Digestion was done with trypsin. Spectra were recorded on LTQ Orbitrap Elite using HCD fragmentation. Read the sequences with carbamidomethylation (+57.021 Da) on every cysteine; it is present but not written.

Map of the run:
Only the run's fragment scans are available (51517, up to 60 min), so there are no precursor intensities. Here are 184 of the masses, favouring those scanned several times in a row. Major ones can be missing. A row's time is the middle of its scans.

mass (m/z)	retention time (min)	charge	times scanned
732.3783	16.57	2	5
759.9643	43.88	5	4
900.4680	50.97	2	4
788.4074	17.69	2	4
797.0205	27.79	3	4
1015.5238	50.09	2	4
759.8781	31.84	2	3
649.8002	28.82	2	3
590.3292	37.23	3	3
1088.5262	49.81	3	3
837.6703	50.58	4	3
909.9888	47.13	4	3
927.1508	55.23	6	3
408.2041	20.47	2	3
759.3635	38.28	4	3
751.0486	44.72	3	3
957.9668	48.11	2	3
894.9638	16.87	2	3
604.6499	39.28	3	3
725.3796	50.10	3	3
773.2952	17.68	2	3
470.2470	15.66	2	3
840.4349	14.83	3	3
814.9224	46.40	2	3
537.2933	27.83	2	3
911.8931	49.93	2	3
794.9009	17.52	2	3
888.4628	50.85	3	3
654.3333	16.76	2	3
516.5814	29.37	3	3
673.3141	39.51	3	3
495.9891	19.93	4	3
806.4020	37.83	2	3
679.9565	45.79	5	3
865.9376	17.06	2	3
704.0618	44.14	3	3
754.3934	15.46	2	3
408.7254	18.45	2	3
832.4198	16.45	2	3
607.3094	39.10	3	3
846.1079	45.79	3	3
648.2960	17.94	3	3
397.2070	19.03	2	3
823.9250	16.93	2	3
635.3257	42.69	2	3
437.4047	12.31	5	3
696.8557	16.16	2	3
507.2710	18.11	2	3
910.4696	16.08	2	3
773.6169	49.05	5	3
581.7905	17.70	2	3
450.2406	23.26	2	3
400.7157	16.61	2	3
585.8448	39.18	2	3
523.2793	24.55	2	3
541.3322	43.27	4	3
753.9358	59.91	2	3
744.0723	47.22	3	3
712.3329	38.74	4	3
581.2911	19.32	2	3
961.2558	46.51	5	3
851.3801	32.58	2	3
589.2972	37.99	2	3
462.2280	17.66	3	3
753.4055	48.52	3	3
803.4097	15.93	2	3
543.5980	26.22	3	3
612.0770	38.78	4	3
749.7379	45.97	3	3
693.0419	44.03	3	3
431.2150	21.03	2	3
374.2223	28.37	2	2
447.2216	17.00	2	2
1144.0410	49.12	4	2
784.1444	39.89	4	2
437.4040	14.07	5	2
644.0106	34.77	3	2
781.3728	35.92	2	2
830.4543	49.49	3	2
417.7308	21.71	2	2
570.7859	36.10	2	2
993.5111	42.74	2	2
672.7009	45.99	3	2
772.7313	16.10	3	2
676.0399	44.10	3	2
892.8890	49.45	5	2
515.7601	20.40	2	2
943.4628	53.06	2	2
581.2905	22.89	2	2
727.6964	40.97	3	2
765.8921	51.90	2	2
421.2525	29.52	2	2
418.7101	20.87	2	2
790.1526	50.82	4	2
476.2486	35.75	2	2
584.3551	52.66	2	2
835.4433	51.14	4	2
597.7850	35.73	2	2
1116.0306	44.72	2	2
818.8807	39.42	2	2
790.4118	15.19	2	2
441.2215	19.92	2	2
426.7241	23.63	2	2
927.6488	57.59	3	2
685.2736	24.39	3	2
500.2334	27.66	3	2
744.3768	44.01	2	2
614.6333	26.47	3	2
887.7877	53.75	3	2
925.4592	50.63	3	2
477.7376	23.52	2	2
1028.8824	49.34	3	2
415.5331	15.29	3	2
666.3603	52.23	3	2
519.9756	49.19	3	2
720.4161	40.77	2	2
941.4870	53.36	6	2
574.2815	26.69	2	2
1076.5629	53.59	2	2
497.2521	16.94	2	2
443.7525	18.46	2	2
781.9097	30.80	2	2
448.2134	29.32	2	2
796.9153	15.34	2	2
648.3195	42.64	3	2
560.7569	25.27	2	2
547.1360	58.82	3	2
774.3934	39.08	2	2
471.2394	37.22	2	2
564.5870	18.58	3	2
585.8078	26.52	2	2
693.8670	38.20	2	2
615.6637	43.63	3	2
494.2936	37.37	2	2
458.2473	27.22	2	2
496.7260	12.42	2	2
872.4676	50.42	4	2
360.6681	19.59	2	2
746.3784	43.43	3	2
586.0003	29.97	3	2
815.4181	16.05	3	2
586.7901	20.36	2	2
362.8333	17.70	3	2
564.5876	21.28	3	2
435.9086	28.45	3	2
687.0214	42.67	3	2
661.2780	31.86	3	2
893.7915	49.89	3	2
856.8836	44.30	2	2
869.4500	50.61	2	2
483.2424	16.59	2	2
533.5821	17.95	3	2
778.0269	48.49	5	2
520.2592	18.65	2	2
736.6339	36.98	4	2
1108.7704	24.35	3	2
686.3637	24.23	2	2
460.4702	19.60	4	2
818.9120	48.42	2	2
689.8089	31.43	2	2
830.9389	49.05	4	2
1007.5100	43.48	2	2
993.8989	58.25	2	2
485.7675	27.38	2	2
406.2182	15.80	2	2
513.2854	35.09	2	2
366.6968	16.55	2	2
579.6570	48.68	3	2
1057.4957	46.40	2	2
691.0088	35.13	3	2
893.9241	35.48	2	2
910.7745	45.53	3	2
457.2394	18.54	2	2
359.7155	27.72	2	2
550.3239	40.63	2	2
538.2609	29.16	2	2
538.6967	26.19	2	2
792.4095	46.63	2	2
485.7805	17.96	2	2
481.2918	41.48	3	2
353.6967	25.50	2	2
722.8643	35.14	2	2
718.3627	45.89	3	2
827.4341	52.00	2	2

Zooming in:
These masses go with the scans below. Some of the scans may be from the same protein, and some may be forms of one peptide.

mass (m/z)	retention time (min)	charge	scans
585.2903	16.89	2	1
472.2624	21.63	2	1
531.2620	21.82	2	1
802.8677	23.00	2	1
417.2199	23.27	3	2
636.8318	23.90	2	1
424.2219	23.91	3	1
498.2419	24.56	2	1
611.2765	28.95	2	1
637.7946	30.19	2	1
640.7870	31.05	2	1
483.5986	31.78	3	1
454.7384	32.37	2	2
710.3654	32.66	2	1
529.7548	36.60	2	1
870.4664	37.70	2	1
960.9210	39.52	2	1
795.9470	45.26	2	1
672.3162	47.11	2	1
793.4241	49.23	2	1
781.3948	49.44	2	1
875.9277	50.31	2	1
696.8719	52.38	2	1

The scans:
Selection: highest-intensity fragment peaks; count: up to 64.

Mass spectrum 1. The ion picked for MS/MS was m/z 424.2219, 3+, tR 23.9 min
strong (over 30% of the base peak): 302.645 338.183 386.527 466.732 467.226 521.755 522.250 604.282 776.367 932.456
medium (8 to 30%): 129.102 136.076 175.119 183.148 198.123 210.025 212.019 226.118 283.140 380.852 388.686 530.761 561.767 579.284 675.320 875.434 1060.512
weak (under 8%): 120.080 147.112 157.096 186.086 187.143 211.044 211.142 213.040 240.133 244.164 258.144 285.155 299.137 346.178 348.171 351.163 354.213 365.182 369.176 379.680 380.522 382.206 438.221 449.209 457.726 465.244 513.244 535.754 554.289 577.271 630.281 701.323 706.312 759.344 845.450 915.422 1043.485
Possible peptides:
1. LPQGVTAHEYR | 99%
Ion assignments: y1+ (175.119), y2+ (338.183), y3+ (467.226), y4+ (604.282), y4++ (302.645), y5+ (675.320), y6+ (776.367), y6++ (388.686), y7+ (875.434), y7++ (438.221), y8+ (932.456), y8++ (466.732), y9+ (1060.512), y9++ (530.761), y10++ (579.284), y10+++ (386.527), b2+ (211.142), y3-H2O+ (449.209), y6-NH3+ (759.344), y6-H2O++ (379.680), y8-NH3+ (915.422), y8-H2O++ (457.726), y9-NH3+ (1043.485), y9-H2O++ (521.755), y9-NH3++ (522.250), a2+ (183.148), int(GV-CO) (129.102), int(GV) (157.096), int(QG) (186.086), int(PQ-CO) (198.123), int(PQ) (226.118), int(GVT-H2O) (240.133), int(GVT) (258.144), int(PQG) (283.140), int(QGV) (285.155), int(PQGV) (382.206), int(PQGVTA) (554.289), imm Y (136.076)

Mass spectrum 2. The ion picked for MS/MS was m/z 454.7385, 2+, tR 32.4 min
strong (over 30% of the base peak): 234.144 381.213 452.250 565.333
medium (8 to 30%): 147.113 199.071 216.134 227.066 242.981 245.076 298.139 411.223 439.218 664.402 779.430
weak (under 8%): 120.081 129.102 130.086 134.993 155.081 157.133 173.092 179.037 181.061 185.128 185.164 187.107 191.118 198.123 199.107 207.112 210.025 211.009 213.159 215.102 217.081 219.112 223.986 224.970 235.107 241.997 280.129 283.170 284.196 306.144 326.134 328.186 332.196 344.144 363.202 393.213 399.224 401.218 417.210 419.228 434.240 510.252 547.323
Possible peptides:
1. EDVIAFSK | 99%
Ion assignments: y1+ (147.113), y2+ (234.144), y3+ (381.213), y4+ (452.250), y5+ (565.333), y5++ (283.170), y6+ (664.402), y7+ (779.430), b2+ (245.076), b3+ (344.144), y1-H2O+ (129.102), y1-NH3+ (130.086), y2-H2O+ (216.134), y3-H2O+ (363.202), y4-H2O+ (434.240), y5-H2O+ (547.323), b2-H2O+ (227.066), b3-H2O+ (326.134), b4-H2O+ (439.218), b5-H2O+ (510.252), a2+ (217.081), int(IA-CO) (157.133), int(IA) (185.128), int(VI-CO) (185.164), int(DV-CO) (187.107), int(AF-CO) (191.118), int(FS-CO) (207.112), int(VI) (213.159), int(DV) (215.102), int(AF) (219.112), int(FS) (235.107), int(VIA) (284.196), int(AFS) (306.144), int(DVI) (328.186), int(IAF) (332.196), int(DVIA) (399.224), int(IAFS) (419.228), imm F (120.081)

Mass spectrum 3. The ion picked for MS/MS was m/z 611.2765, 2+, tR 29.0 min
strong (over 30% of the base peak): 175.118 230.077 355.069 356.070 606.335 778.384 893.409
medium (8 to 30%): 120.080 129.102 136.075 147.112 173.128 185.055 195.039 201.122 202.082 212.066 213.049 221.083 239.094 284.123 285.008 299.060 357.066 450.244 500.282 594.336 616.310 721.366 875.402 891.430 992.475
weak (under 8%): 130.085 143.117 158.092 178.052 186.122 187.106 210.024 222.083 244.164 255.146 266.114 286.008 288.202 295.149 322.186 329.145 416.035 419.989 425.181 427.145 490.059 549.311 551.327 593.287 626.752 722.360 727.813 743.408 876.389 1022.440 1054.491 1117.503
Possible peptides:
1. DNVDGDGVQFR | 99%
Ion assignments: y1+ (175.118), y2+ (322.186), y3+ (450.244), y4+ (549.311), y5+ (606.335), y6+ (721.366), y7+ (778.384), y8+ (893.409), y9+ (992.475), b2+ (230.077), b3+ (329.145), y1-NH3+ (158.092), y8-H2O+ (875.402), y8-NH3+ (876.389), b2-H2O+ (212.066), b2-NH3+ (213.049), b4-NH3+ (427.145), a2+ (202.082), imm F (120.080)

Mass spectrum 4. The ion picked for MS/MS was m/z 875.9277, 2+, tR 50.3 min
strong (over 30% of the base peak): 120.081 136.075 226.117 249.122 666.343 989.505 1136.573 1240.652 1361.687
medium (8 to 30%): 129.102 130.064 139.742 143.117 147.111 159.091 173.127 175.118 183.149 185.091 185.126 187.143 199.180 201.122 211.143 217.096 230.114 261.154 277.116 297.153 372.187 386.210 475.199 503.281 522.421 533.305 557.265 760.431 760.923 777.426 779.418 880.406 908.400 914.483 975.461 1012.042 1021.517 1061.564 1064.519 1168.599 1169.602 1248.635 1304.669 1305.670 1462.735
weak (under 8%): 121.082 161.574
Possible peptides:
1. EFFSAFNQLYIENK as its M+1 isotope | 99%
Ion assignments: y1+ (147.111), y2+ (261.154), y4+ (503.281), y5+ (666.343), y6+ (779.418), y8+ (1021.517), y9+ (1168.599), b2+ (277.116), y1-H2O+ (129.102), y3-H2O+ (372.187), a2+ (249.122), imm F (120.081), imm Y (136.075), imm F isotope (121.082), y9+ isotope (1169.602)

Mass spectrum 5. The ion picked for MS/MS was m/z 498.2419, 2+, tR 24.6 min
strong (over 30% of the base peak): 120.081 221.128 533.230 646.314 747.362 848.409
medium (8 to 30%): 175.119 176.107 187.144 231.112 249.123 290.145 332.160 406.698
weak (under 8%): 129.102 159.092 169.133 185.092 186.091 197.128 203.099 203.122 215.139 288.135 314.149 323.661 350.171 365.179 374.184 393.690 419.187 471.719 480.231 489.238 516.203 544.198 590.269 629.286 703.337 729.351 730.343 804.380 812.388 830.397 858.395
Possible peptides:
1. FTTLNEDR | 99%
Ion assignments: y1+ (175.119), y2+ (290.145), y3+ (419.187), y4+ (533.230), y5+ (646.314), y5++ (323.661), y6+ (747.362), y6++ (374.184), y7+ (848.409), b2+ (249.123), b3+ (350.171), y4-NH3+ (516.203), y5-NH3+ (629.286), y6-H2O+ (729.351), y6-H2O++ (365.179), y7-H2O+ (830.397), b2-H2O+ (231.112), b3-H2O+ (332.160), a2+ (221.128), prec-H2O++ (489.238), int(TL-CO) (187.144), int(TL-H2O) (197.128), int(TL) (215.139), imm F (120.081)

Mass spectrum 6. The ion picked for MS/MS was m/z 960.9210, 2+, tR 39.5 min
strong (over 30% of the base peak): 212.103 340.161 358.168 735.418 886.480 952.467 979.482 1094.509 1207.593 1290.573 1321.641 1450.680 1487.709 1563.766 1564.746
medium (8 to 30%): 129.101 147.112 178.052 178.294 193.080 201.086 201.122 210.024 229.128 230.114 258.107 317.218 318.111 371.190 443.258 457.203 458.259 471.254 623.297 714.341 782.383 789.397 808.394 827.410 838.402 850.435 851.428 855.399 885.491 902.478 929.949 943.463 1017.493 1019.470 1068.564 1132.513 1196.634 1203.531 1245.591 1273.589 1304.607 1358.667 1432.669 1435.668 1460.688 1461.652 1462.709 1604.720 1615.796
Possible peptides:
1. AEMEGISANYSGAGFTGMK | 90%
Ion assignments: y1+ (147.112), y9+ (855.399), y11+ (1132.513), y12+ (1203.531), y13+ (1290.573), y15+ (1460.688), b2+ (201.086), y1-H2O+ (129.101)

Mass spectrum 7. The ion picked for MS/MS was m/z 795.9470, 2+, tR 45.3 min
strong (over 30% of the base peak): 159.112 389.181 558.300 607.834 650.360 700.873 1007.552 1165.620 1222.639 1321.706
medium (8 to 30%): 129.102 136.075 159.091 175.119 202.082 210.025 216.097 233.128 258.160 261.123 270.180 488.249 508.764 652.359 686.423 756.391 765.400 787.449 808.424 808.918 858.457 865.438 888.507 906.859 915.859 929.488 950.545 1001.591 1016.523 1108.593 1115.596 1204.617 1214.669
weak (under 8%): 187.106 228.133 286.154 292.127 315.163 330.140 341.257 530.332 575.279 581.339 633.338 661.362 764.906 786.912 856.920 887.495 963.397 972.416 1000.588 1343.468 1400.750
Possible peptides:
1. VGIVGGTGYTGVELLR | 99%
Ion assignments: y1+ (175.119), y4+ (530.332), y6+ (686.423), y8+ (950.545), y9+ (1007.552), y10+ (1108.593), y11+ (1165.620), y12+ (1222.639), y13+ (1321.706), y13++ (661.362), b3+ (270.180), y12-H2O+ (1204.617), y13-H2O++ (652.359), a2+ (129.102), int(GGT) (216.097), int(VGGT) (315.163), imm Y (136.075)

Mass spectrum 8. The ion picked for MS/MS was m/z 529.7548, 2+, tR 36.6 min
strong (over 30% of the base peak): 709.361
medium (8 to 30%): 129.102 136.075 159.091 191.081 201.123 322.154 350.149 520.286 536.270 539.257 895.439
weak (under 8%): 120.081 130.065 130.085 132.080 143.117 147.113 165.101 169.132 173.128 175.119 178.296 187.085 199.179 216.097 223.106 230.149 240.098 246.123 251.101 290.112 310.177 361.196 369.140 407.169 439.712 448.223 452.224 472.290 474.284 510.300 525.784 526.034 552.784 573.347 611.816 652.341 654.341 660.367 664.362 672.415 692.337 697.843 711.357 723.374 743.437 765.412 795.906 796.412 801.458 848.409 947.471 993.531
Possible peptides:
1. YWGLSNYR | 99%
Ion assignments: y1+ (175.119), y3+ (452.224), y4+ (539.257), y5+ (652.341), y6+ (709.361), y7+ (895.439), y7++ (448.223), b2+ (350.149), b3+ (407.169), y6-NH3+ (692.337), y7-NH3++ (439.712), a2+ (322.154), int(LS-CO) (173.128), int(LS) (201.123), imm Y (136.075), imm W (159.091)

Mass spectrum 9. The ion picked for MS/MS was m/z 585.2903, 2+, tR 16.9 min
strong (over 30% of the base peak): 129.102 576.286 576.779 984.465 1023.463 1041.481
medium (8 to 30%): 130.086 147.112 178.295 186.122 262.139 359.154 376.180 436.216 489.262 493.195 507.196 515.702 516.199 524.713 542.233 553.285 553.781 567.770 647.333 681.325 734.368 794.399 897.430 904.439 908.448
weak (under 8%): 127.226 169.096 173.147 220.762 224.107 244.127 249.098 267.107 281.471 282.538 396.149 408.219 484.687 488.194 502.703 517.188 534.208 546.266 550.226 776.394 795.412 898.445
Possible peptides:
1. KGSYSSALNDK | 99%
Ion assignments: y1+ (147.112), y2+ (262.139), y3+ (376.180), y4+ (489.262), y6+ (647.333), y7+ (734.368), y8+ (897.430), y9+ (984.465), y10+ (1041.481), b2+ (186.122), b4+ (436.216), b7+ (681.325), b8+ (794.399), b9+ (908.448), b10+ (1023.463), y1-H2O+ (129.102), y1-NH3+ (130.086), y2-H2O+ (244.127), y3-NH3+ (359.154), b2-NH3+ (169.096), b8-H2O+ (776.394), prec-H2O++ (576.286), prec-NH3++ (576.779)

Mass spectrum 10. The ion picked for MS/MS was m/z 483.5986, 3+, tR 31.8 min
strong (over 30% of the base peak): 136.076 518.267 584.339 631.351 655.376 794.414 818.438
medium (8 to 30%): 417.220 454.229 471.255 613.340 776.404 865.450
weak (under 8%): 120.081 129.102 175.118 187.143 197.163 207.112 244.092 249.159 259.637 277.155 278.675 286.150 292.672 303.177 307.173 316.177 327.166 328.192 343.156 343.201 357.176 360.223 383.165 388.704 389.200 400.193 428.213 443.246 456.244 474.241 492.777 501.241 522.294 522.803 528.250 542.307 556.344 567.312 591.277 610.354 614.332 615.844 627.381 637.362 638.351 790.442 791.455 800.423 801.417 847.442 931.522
Possible peptides:
1. KVDQLAYLTNQR | 99%
Ion assignments: y1+ (175.118), y2+ (303.177), y3+ (417.220), y4+ (518.267), y4++ (259.637), y5+ (631.351), y5++ (316.177), y6+ (794.414), y7+ (865.450), b4+ (471.255), b5+ (584.339), b5++ (292.672), b6+ (655.376), b6++ (328.192), b7+ (818.438), b8+ (931.522), y2-NH3+ (286.150), y3-NH3+ (400.193), y4-NH3+ (501.241), y5-H2O+ (613.340), y5-H2O++ (307.173), y6-H2O+ (776.404), y6-H2O++ (388.704), y6-NH3++ (389.200), y7-H2O+ (847.442), b4-NH3+ (454.229), b5-NH3+ (567.312), b6-H2O+ (637.362), b6-NH3+ (638.351), b7-H2O+ (800.423), b7-NH3+ (801.417), a5+ (556.344), a6+ (627.381), a7+ (790.442), int(DQ) (244.092), int(YL-CO) (249.159), int(YL) (277.155), int(DQL) (357.176), int(DQLA) (428.213), int(VDQL) (456.244), imm Y (136.076)

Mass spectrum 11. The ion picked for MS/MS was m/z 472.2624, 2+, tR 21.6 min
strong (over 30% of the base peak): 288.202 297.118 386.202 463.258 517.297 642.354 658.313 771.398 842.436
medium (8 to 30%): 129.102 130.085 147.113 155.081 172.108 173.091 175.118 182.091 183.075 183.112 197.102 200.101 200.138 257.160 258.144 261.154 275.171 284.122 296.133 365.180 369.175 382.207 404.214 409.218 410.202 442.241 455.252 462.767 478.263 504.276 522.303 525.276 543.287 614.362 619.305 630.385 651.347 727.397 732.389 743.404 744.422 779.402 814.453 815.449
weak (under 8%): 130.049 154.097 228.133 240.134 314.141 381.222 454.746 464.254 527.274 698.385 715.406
Possible peptides:
1. QANIIEQK | 99%
Ion assignments: y1+ (147.113), y2+ (275.171), y3+ (404.214), y4+ (517.297), y5+ (630.385), y6+ (744.422), y7+ (815.449), b2+ (200.101), b3+ (314.141), y1-H2O+ (129.102), y1-NH3+ (130.085), y2-H2O+ (257.160), y2-NH3+ (258.144), y3-H2O+ (386.202), y6-NH3+ (727.397), b2-H2O+ (182.091), b2-NH3+ (183.075), b3-H2O+ (296.133), b3-NH3+ (297.118), b4-H2O+ (409.218), b4-NH3+ (410.202), b5-H2O+ (522.303), b6-H2O+ (651.347), b7-H2O+ (779.402), a2+ (172.108), prec-H2O++ (463.258), int(NI-CO) (200.138), int(NI) (228.133)
Looks chimeric with: GRLDSELR (2+), giving y1+ (175.118), y2+ (288.202), b4+ (442.241), y4+ (504.276), y5+ (619.305), b6+ (658.313), y6+ (732.389), b7+ (771.398)

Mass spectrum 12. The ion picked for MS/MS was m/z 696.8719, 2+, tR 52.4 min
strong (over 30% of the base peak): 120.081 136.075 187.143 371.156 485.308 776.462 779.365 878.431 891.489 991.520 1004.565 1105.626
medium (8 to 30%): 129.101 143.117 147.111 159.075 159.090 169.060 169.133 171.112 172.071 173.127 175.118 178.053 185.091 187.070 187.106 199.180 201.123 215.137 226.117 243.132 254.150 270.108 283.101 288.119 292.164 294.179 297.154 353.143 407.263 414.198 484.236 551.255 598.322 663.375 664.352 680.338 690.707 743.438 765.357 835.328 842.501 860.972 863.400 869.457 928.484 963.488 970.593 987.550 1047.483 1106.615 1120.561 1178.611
Possible peptides:
1. DATTLDIANAIFK | 99%
Ion assignments: y1+ (147.111), y2+ (294.179), y3+ (407.263), y6+ (663.375), y7+ (776.462), y8+ (891.489), y9+ (1004.565), y10+ (1105.626), b2+ (187.070), b3+ (288.119), y1-H2O+ (129.101), y9-NH3+ (987.550), b2-H2O+ (169.060), b3-H2O+ (270.108), b4-H2O+ (371.156), b5-H2O+ (484.236), a2+ (159.075), int(DIAN) (414.198), imm F (120.081)

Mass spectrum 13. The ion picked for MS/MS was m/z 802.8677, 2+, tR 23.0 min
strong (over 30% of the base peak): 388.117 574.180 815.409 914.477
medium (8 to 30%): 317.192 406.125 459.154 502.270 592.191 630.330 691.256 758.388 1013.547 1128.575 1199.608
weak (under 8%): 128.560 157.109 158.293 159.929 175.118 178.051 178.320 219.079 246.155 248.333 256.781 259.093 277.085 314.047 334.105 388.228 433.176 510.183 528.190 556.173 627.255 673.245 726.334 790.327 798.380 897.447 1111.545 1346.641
Possible peptides:
1. EEM[Oxidation]ADVVGQQNAAAR | 99%
Ion assignments: y1+ (175.118), y2+ (246.155), y3+ (317.192), y4+ (388.228), y5+ (502.270), y6+ (630.330), y7+ (758.388), y8+ (815.409), y9+ (914.477), y10+ (1013.547), y11+ (1128.575), y12+ (1199.608), y13+ (1346.641), b2+ (259.093), b3+ (406.125), b5+ (592.191), b6+ (691.256), b7+ (790.327), y1-H2O+ (157.109), y8-NH3+ (798.380), y9-NH3+ (897.447), y11-NH3+ (1111.545), b3-H2O+ (388.117), b4-H2O+ (459.154), b5-CH4SO+ (528.190), b5-H2O+ (574.180), b6-H2O+ (673.245), int(M[Oxidation]A) (219.079), int(EM[Oxidation]) (277.085), int(M[Oxidation]AD) (334.105), int(M[Oxidation]ADV) (433.176)

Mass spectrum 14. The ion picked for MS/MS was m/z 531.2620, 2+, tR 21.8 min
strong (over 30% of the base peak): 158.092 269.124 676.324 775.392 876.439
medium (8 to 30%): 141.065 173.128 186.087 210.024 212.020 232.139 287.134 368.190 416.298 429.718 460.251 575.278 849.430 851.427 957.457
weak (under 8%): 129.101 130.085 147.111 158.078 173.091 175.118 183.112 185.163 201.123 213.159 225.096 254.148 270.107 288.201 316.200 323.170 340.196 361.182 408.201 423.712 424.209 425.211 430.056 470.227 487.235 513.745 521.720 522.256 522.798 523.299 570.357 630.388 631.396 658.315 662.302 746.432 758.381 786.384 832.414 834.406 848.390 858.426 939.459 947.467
Possible peptides:
1. NATVTDVEGR | 99%
Ion assignments: y1+ (175.118), y2+ (232.139), y3+ (361.182), y4+ (460.251), y5+ (575.278), y6+ (676.324), y7+ (775.392), y8+ (876.439), b2+ (186.087), b3+ (287.134), y6-H2O+ (658.315), y8-H2O+ (858.426), y8-H2O++ (429.718), b3-H2O+ (269.124), b3-NH3+ (270.107), b4-H2O+ (368.190), b5-NH3+ (470.227), a2+ (158.092), prec-H2O++ (522.256), int(AT) (173.091), int(TV-CO) (173.128), int(TV-H2O) (183.112), int(TV) (201.123)

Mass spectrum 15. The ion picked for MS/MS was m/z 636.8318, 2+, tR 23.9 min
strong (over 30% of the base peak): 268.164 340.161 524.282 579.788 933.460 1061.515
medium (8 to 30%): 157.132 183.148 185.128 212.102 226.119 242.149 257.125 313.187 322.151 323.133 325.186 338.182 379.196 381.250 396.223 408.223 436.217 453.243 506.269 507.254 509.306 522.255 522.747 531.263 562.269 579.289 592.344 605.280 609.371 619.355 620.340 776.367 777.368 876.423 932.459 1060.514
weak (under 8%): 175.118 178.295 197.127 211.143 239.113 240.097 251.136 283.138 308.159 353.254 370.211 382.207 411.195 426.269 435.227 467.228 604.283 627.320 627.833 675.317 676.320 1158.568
Possible peptides:
1. LPQGVTAHEYR as its M+2 isotope | 99%
Ion assignments: y1+ (175.118), y2+ (338.182), y3+ (467.228), y4+ (604.283), y5+ (675.317), y6+ (776.367), y8+ (932.459), y9+ (1060.514), y10++ (579.289), b2+ (211.143), b4+ (396.223), y9-NH3++ (522.255), b4-NH3+ (379.196), a2+ (183.148), prec-NH3++ (627.320), y10++ isotope (579.788), y5+ isotope (676.320), y6+ isotope (777.368), y8+ isotope (933.460), y9+ isotope (1061.515)

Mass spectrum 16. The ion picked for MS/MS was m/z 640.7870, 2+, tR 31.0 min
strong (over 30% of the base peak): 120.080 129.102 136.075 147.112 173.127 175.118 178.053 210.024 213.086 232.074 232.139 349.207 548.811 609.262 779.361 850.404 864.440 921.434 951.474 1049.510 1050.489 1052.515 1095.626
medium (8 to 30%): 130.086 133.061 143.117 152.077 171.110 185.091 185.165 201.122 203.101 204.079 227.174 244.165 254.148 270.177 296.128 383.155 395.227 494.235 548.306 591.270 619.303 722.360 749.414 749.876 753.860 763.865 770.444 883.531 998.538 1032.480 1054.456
Possible peptides:
1. ACQAAGIDFDGR | 99%
Ion assignments: y1+ (175.118), y2+ (232.139), y4+ (494.235), y5+ (609.262), y7+ (779.361), y8+ (850.404), y9+ (921.434), y10+ (1049.510), b2+ (232.074), y10-NH3+ (1032.480), a2+ (204.079), imm F (120.080)

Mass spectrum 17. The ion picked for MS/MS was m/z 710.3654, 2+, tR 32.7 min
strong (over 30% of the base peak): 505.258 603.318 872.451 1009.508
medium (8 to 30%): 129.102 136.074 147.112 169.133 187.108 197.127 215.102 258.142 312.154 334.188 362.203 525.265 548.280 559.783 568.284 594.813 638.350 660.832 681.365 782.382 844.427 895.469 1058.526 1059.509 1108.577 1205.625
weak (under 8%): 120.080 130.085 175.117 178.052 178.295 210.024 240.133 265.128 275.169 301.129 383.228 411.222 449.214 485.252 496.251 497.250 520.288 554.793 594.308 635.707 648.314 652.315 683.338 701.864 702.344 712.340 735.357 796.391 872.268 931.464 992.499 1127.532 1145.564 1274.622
Possible peptides:
1. VDPVHYAIYSQK | 99%
Ion assignments: y1+ (147.112), y2+ (275.169), y3+ (362.203), y4+ (525.265), y5+ (638.350), y7+ (872.451), y8+ (1009.508), y8++ (505.258), y9+ (1108.577), y9++ (554.793), y10+ (1205.625), y10++ (603.318), y11++ (660.832), b2+ (215.102), b3+ (312.154), b4+ (411.222), b5+ (548.280), b7+ (782.382), b8+ (895.469), b9+ (1058.526), b10+ (1145.564), y1-H2O+ (129.102), y1-NH3+ (130.085), y2-NH3+ (258.142), y8-H2O++ (496.251), y10-H2O++ (594.308), y11-NH3++ (652.315), a2+ (187.108), a4+ (383.228), a5+ (520.288), int(PV-CO) (169.133), int(PV) (197.127), int(HY) (301.129), int(PVH) (334.188), int(DPVH) (449.214), int(HYAI) (485.252), int(PVHY) (497.250), int(PVHYA) (568.284), imm Y (136.074)

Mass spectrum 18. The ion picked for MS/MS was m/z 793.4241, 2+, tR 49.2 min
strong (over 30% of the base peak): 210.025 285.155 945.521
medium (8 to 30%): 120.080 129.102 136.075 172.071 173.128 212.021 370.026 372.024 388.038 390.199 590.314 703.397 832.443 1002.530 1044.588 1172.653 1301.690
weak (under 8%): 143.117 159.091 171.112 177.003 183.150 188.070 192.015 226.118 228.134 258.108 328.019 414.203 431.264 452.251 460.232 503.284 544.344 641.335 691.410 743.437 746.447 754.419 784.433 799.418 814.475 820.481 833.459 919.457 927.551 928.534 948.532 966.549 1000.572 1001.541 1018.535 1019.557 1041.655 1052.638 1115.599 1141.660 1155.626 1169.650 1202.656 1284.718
Possible peptides:
1. NGIEQVLEISLNEK | 99%
Ion assignments: y3+ (390.199), y4+ (503.284), y5+ (590.314), y6+ (703.397), y7+ (832.443), y8+ (945.521), y9+ (1044.588), y10+ (1172.653), y11+ (1301.690), b2+ (172.071), b3+ (285.155), b4+ (414.203), b6+ (641.335), b7+ (754.419), y1-H2O+ (129.102), y10-NH3+ (1155.626), prec-H2O++ (784.433)

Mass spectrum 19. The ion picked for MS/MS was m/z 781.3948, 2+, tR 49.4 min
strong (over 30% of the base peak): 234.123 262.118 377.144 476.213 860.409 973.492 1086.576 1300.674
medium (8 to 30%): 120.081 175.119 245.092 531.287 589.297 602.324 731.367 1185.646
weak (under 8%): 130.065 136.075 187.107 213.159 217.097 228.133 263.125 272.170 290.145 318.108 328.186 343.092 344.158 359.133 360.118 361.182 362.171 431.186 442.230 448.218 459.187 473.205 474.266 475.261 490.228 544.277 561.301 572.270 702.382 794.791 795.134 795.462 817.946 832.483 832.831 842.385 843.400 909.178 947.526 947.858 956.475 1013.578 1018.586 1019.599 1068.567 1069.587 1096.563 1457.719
Possible peptides:
1. NFDVLIEEAGLADR | 99%
Ion assignments: y1+ (175.119), y2+ (290.145), y3+ (361.182), y4+ (474.266), y5+ (531.287), y6+ (602.324), y7+ (731.367), y8+ (860.409), y9+ (973.492), y10+ (1086.576), y11+ (1185.646), y12+ (1300.674), b2+ (262.118), b3+ (377.144), b4+ (476.213), b5+ (589.297), b6+ (702.382), y3-NH3+ (344.158), y10-H2O+ (1068.567), b2-NH3+ (245.092), b3-H2O+ (359.133), b3-NH3+ (360.118), b4-NH3+ (459.187), b5-NH3+ (572.270), a2+ (234.123), a4+ (448.218), a5+ (561.301), int(VL) (213.159), int(DVL) (328.186), int(FDV) (362.171), imm F (120.081)

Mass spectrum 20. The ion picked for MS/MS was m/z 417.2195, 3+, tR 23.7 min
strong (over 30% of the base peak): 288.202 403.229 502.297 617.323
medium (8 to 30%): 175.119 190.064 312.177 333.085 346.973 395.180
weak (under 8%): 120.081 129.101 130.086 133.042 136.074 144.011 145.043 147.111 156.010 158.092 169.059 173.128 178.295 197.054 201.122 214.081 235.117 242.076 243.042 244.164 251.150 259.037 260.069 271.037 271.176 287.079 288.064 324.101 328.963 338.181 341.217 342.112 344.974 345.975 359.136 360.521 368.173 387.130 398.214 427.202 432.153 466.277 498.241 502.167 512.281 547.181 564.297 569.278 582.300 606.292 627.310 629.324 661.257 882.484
Possible peptides:
1. VMHLTVAADHR | 99%
Ion assignments: y1+ (175.119), y2+ (312.177), y3+ (427.202), y4+ (498.241), y5+ (569.278), y8+ (882.484), b3+ (368.173), b5+ (582.300), y1-NH3+ (158.092), b5-H2O+ (564.297)

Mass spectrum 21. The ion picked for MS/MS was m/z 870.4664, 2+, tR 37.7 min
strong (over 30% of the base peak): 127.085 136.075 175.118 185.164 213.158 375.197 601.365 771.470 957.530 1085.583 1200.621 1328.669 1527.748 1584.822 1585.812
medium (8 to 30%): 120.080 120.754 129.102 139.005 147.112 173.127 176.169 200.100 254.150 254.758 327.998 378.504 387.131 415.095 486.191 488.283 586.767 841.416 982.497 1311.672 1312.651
Possible peptides:
1. VLAQQDQGEAVLLAER | 99%
Ion assignments: y1+ (175.118), y3+ (375.197), y4+ (488.283), y5+ (601.365), y7+ (771.470), y9+ (957.530), y10+ (1085.583), y11+ (1200.621), y12+ (1328.669), y14+ (1527.748), b2+ (213.158), a2+ (185.164), int(AQ) (200.100)

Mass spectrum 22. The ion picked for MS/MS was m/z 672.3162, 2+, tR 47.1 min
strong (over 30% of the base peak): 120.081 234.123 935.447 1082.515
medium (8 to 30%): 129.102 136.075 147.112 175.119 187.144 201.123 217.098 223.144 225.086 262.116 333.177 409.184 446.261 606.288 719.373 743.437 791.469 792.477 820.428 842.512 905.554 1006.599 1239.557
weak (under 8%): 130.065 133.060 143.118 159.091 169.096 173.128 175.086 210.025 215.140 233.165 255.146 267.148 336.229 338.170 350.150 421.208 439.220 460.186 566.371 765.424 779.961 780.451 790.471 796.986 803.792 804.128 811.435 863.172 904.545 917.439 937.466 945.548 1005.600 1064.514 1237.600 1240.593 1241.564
Possible peptides:
1. NFFDTICLADK | 99%
Ion assignments: y1+ (147.112), y3+ (333.177), y4+ (446.261), y5+ (606.288), y6+ (719.373), y7+ (820.428), y8+ (935.447), b2+ (262.116), b3+ (409.184), y1-H2O+ (129.102), y8-H2O+ (917.439), y9-H2O+ (1064.514), a2+ (234.123), int(TI-CO) (187.144), int(TI) (215.140), int(CLAD) (460.186), imm F (120.081)

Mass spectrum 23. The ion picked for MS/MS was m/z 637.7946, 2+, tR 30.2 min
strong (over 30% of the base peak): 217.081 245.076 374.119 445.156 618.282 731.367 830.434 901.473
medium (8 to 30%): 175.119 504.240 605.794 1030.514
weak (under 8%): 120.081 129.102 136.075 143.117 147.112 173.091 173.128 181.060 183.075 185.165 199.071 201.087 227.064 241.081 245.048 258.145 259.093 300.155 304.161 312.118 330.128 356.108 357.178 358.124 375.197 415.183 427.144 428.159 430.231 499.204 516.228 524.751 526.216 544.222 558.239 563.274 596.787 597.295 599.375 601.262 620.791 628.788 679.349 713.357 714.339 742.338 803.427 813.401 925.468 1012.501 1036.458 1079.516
Possible peptides:
1. DEEAVLNEAER | 99%
Ion assignments: y1+ (175.119), y2+ (304.161), y3+ (375.197), y4+ (504.240), y5+ (618.282), y6+ (731.367), y7+ (830.434), y8+ (901.473), y9+ (1030.514), b2+ (245.076), b3+ (374.119), b4+ (445.156), b5+ (544.222), y5-NH3+ (601.262), y6-H2O+ (713.357), y6-NH3+ (714.339), y6-H2O++ (357.178), y7-NH3+ (813.401), y9-H2O+ (1012.501), b2-H2O+ (227.064), b3-H2O+ (356.108), b4-H2O+ (427.144), b5-H2O+ (526.216), a2+ (217.081), a5+ (516.228), prec-H2O++ (628.788), int(EA-CO) (173.091), int(EA-H2O) (183.075), int(EA) (201.087), int(EE-H2O) (241.081), int(EE) (259.093), int(EAV) (300.155), int(EEA-H2O) (312.118), int(EEA) (330.128)

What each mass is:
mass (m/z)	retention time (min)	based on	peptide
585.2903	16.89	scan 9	KGSYSSALNDK
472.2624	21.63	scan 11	QANIIEQK
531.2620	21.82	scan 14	NATVTDVEGR
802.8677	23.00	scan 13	EEM[Oxidation]ADVVGQQNAAAR
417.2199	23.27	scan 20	VMHLTVAADHR
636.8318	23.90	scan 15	LPQGVTAHEYR as its M+2 isotope
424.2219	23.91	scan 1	LPQGVTAHEYR
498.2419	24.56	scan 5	FTTLNEDR
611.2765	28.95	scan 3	DNVDGDGVQFR
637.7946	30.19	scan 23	DEEAVLNEAER
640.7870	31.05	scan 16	ACQAAGIDFDGR
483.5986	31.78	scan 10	KVDQLAYLTNQR
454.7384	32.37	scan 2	EDVIAFSK
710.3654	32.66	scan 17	VDPVHYAIYSQK
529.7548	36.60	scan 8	YWGLSNYR
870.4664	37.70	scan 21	VLAQQDQGEAVLLAER
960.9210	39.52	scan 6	AEMEGISANYSGAGFTGMK
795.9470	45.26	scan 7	VGIVGGTGYTGVELLR
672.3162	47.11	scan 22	NFFDTICLADK
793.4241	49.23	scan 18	NGIEQVLEISLNEK
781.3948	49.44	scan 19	NFDVLIEEAGLADR
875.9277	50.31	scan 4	EFFSAFNQLYIENK as its M+1 isotope
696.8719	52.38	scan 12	DATTLDIANAIFK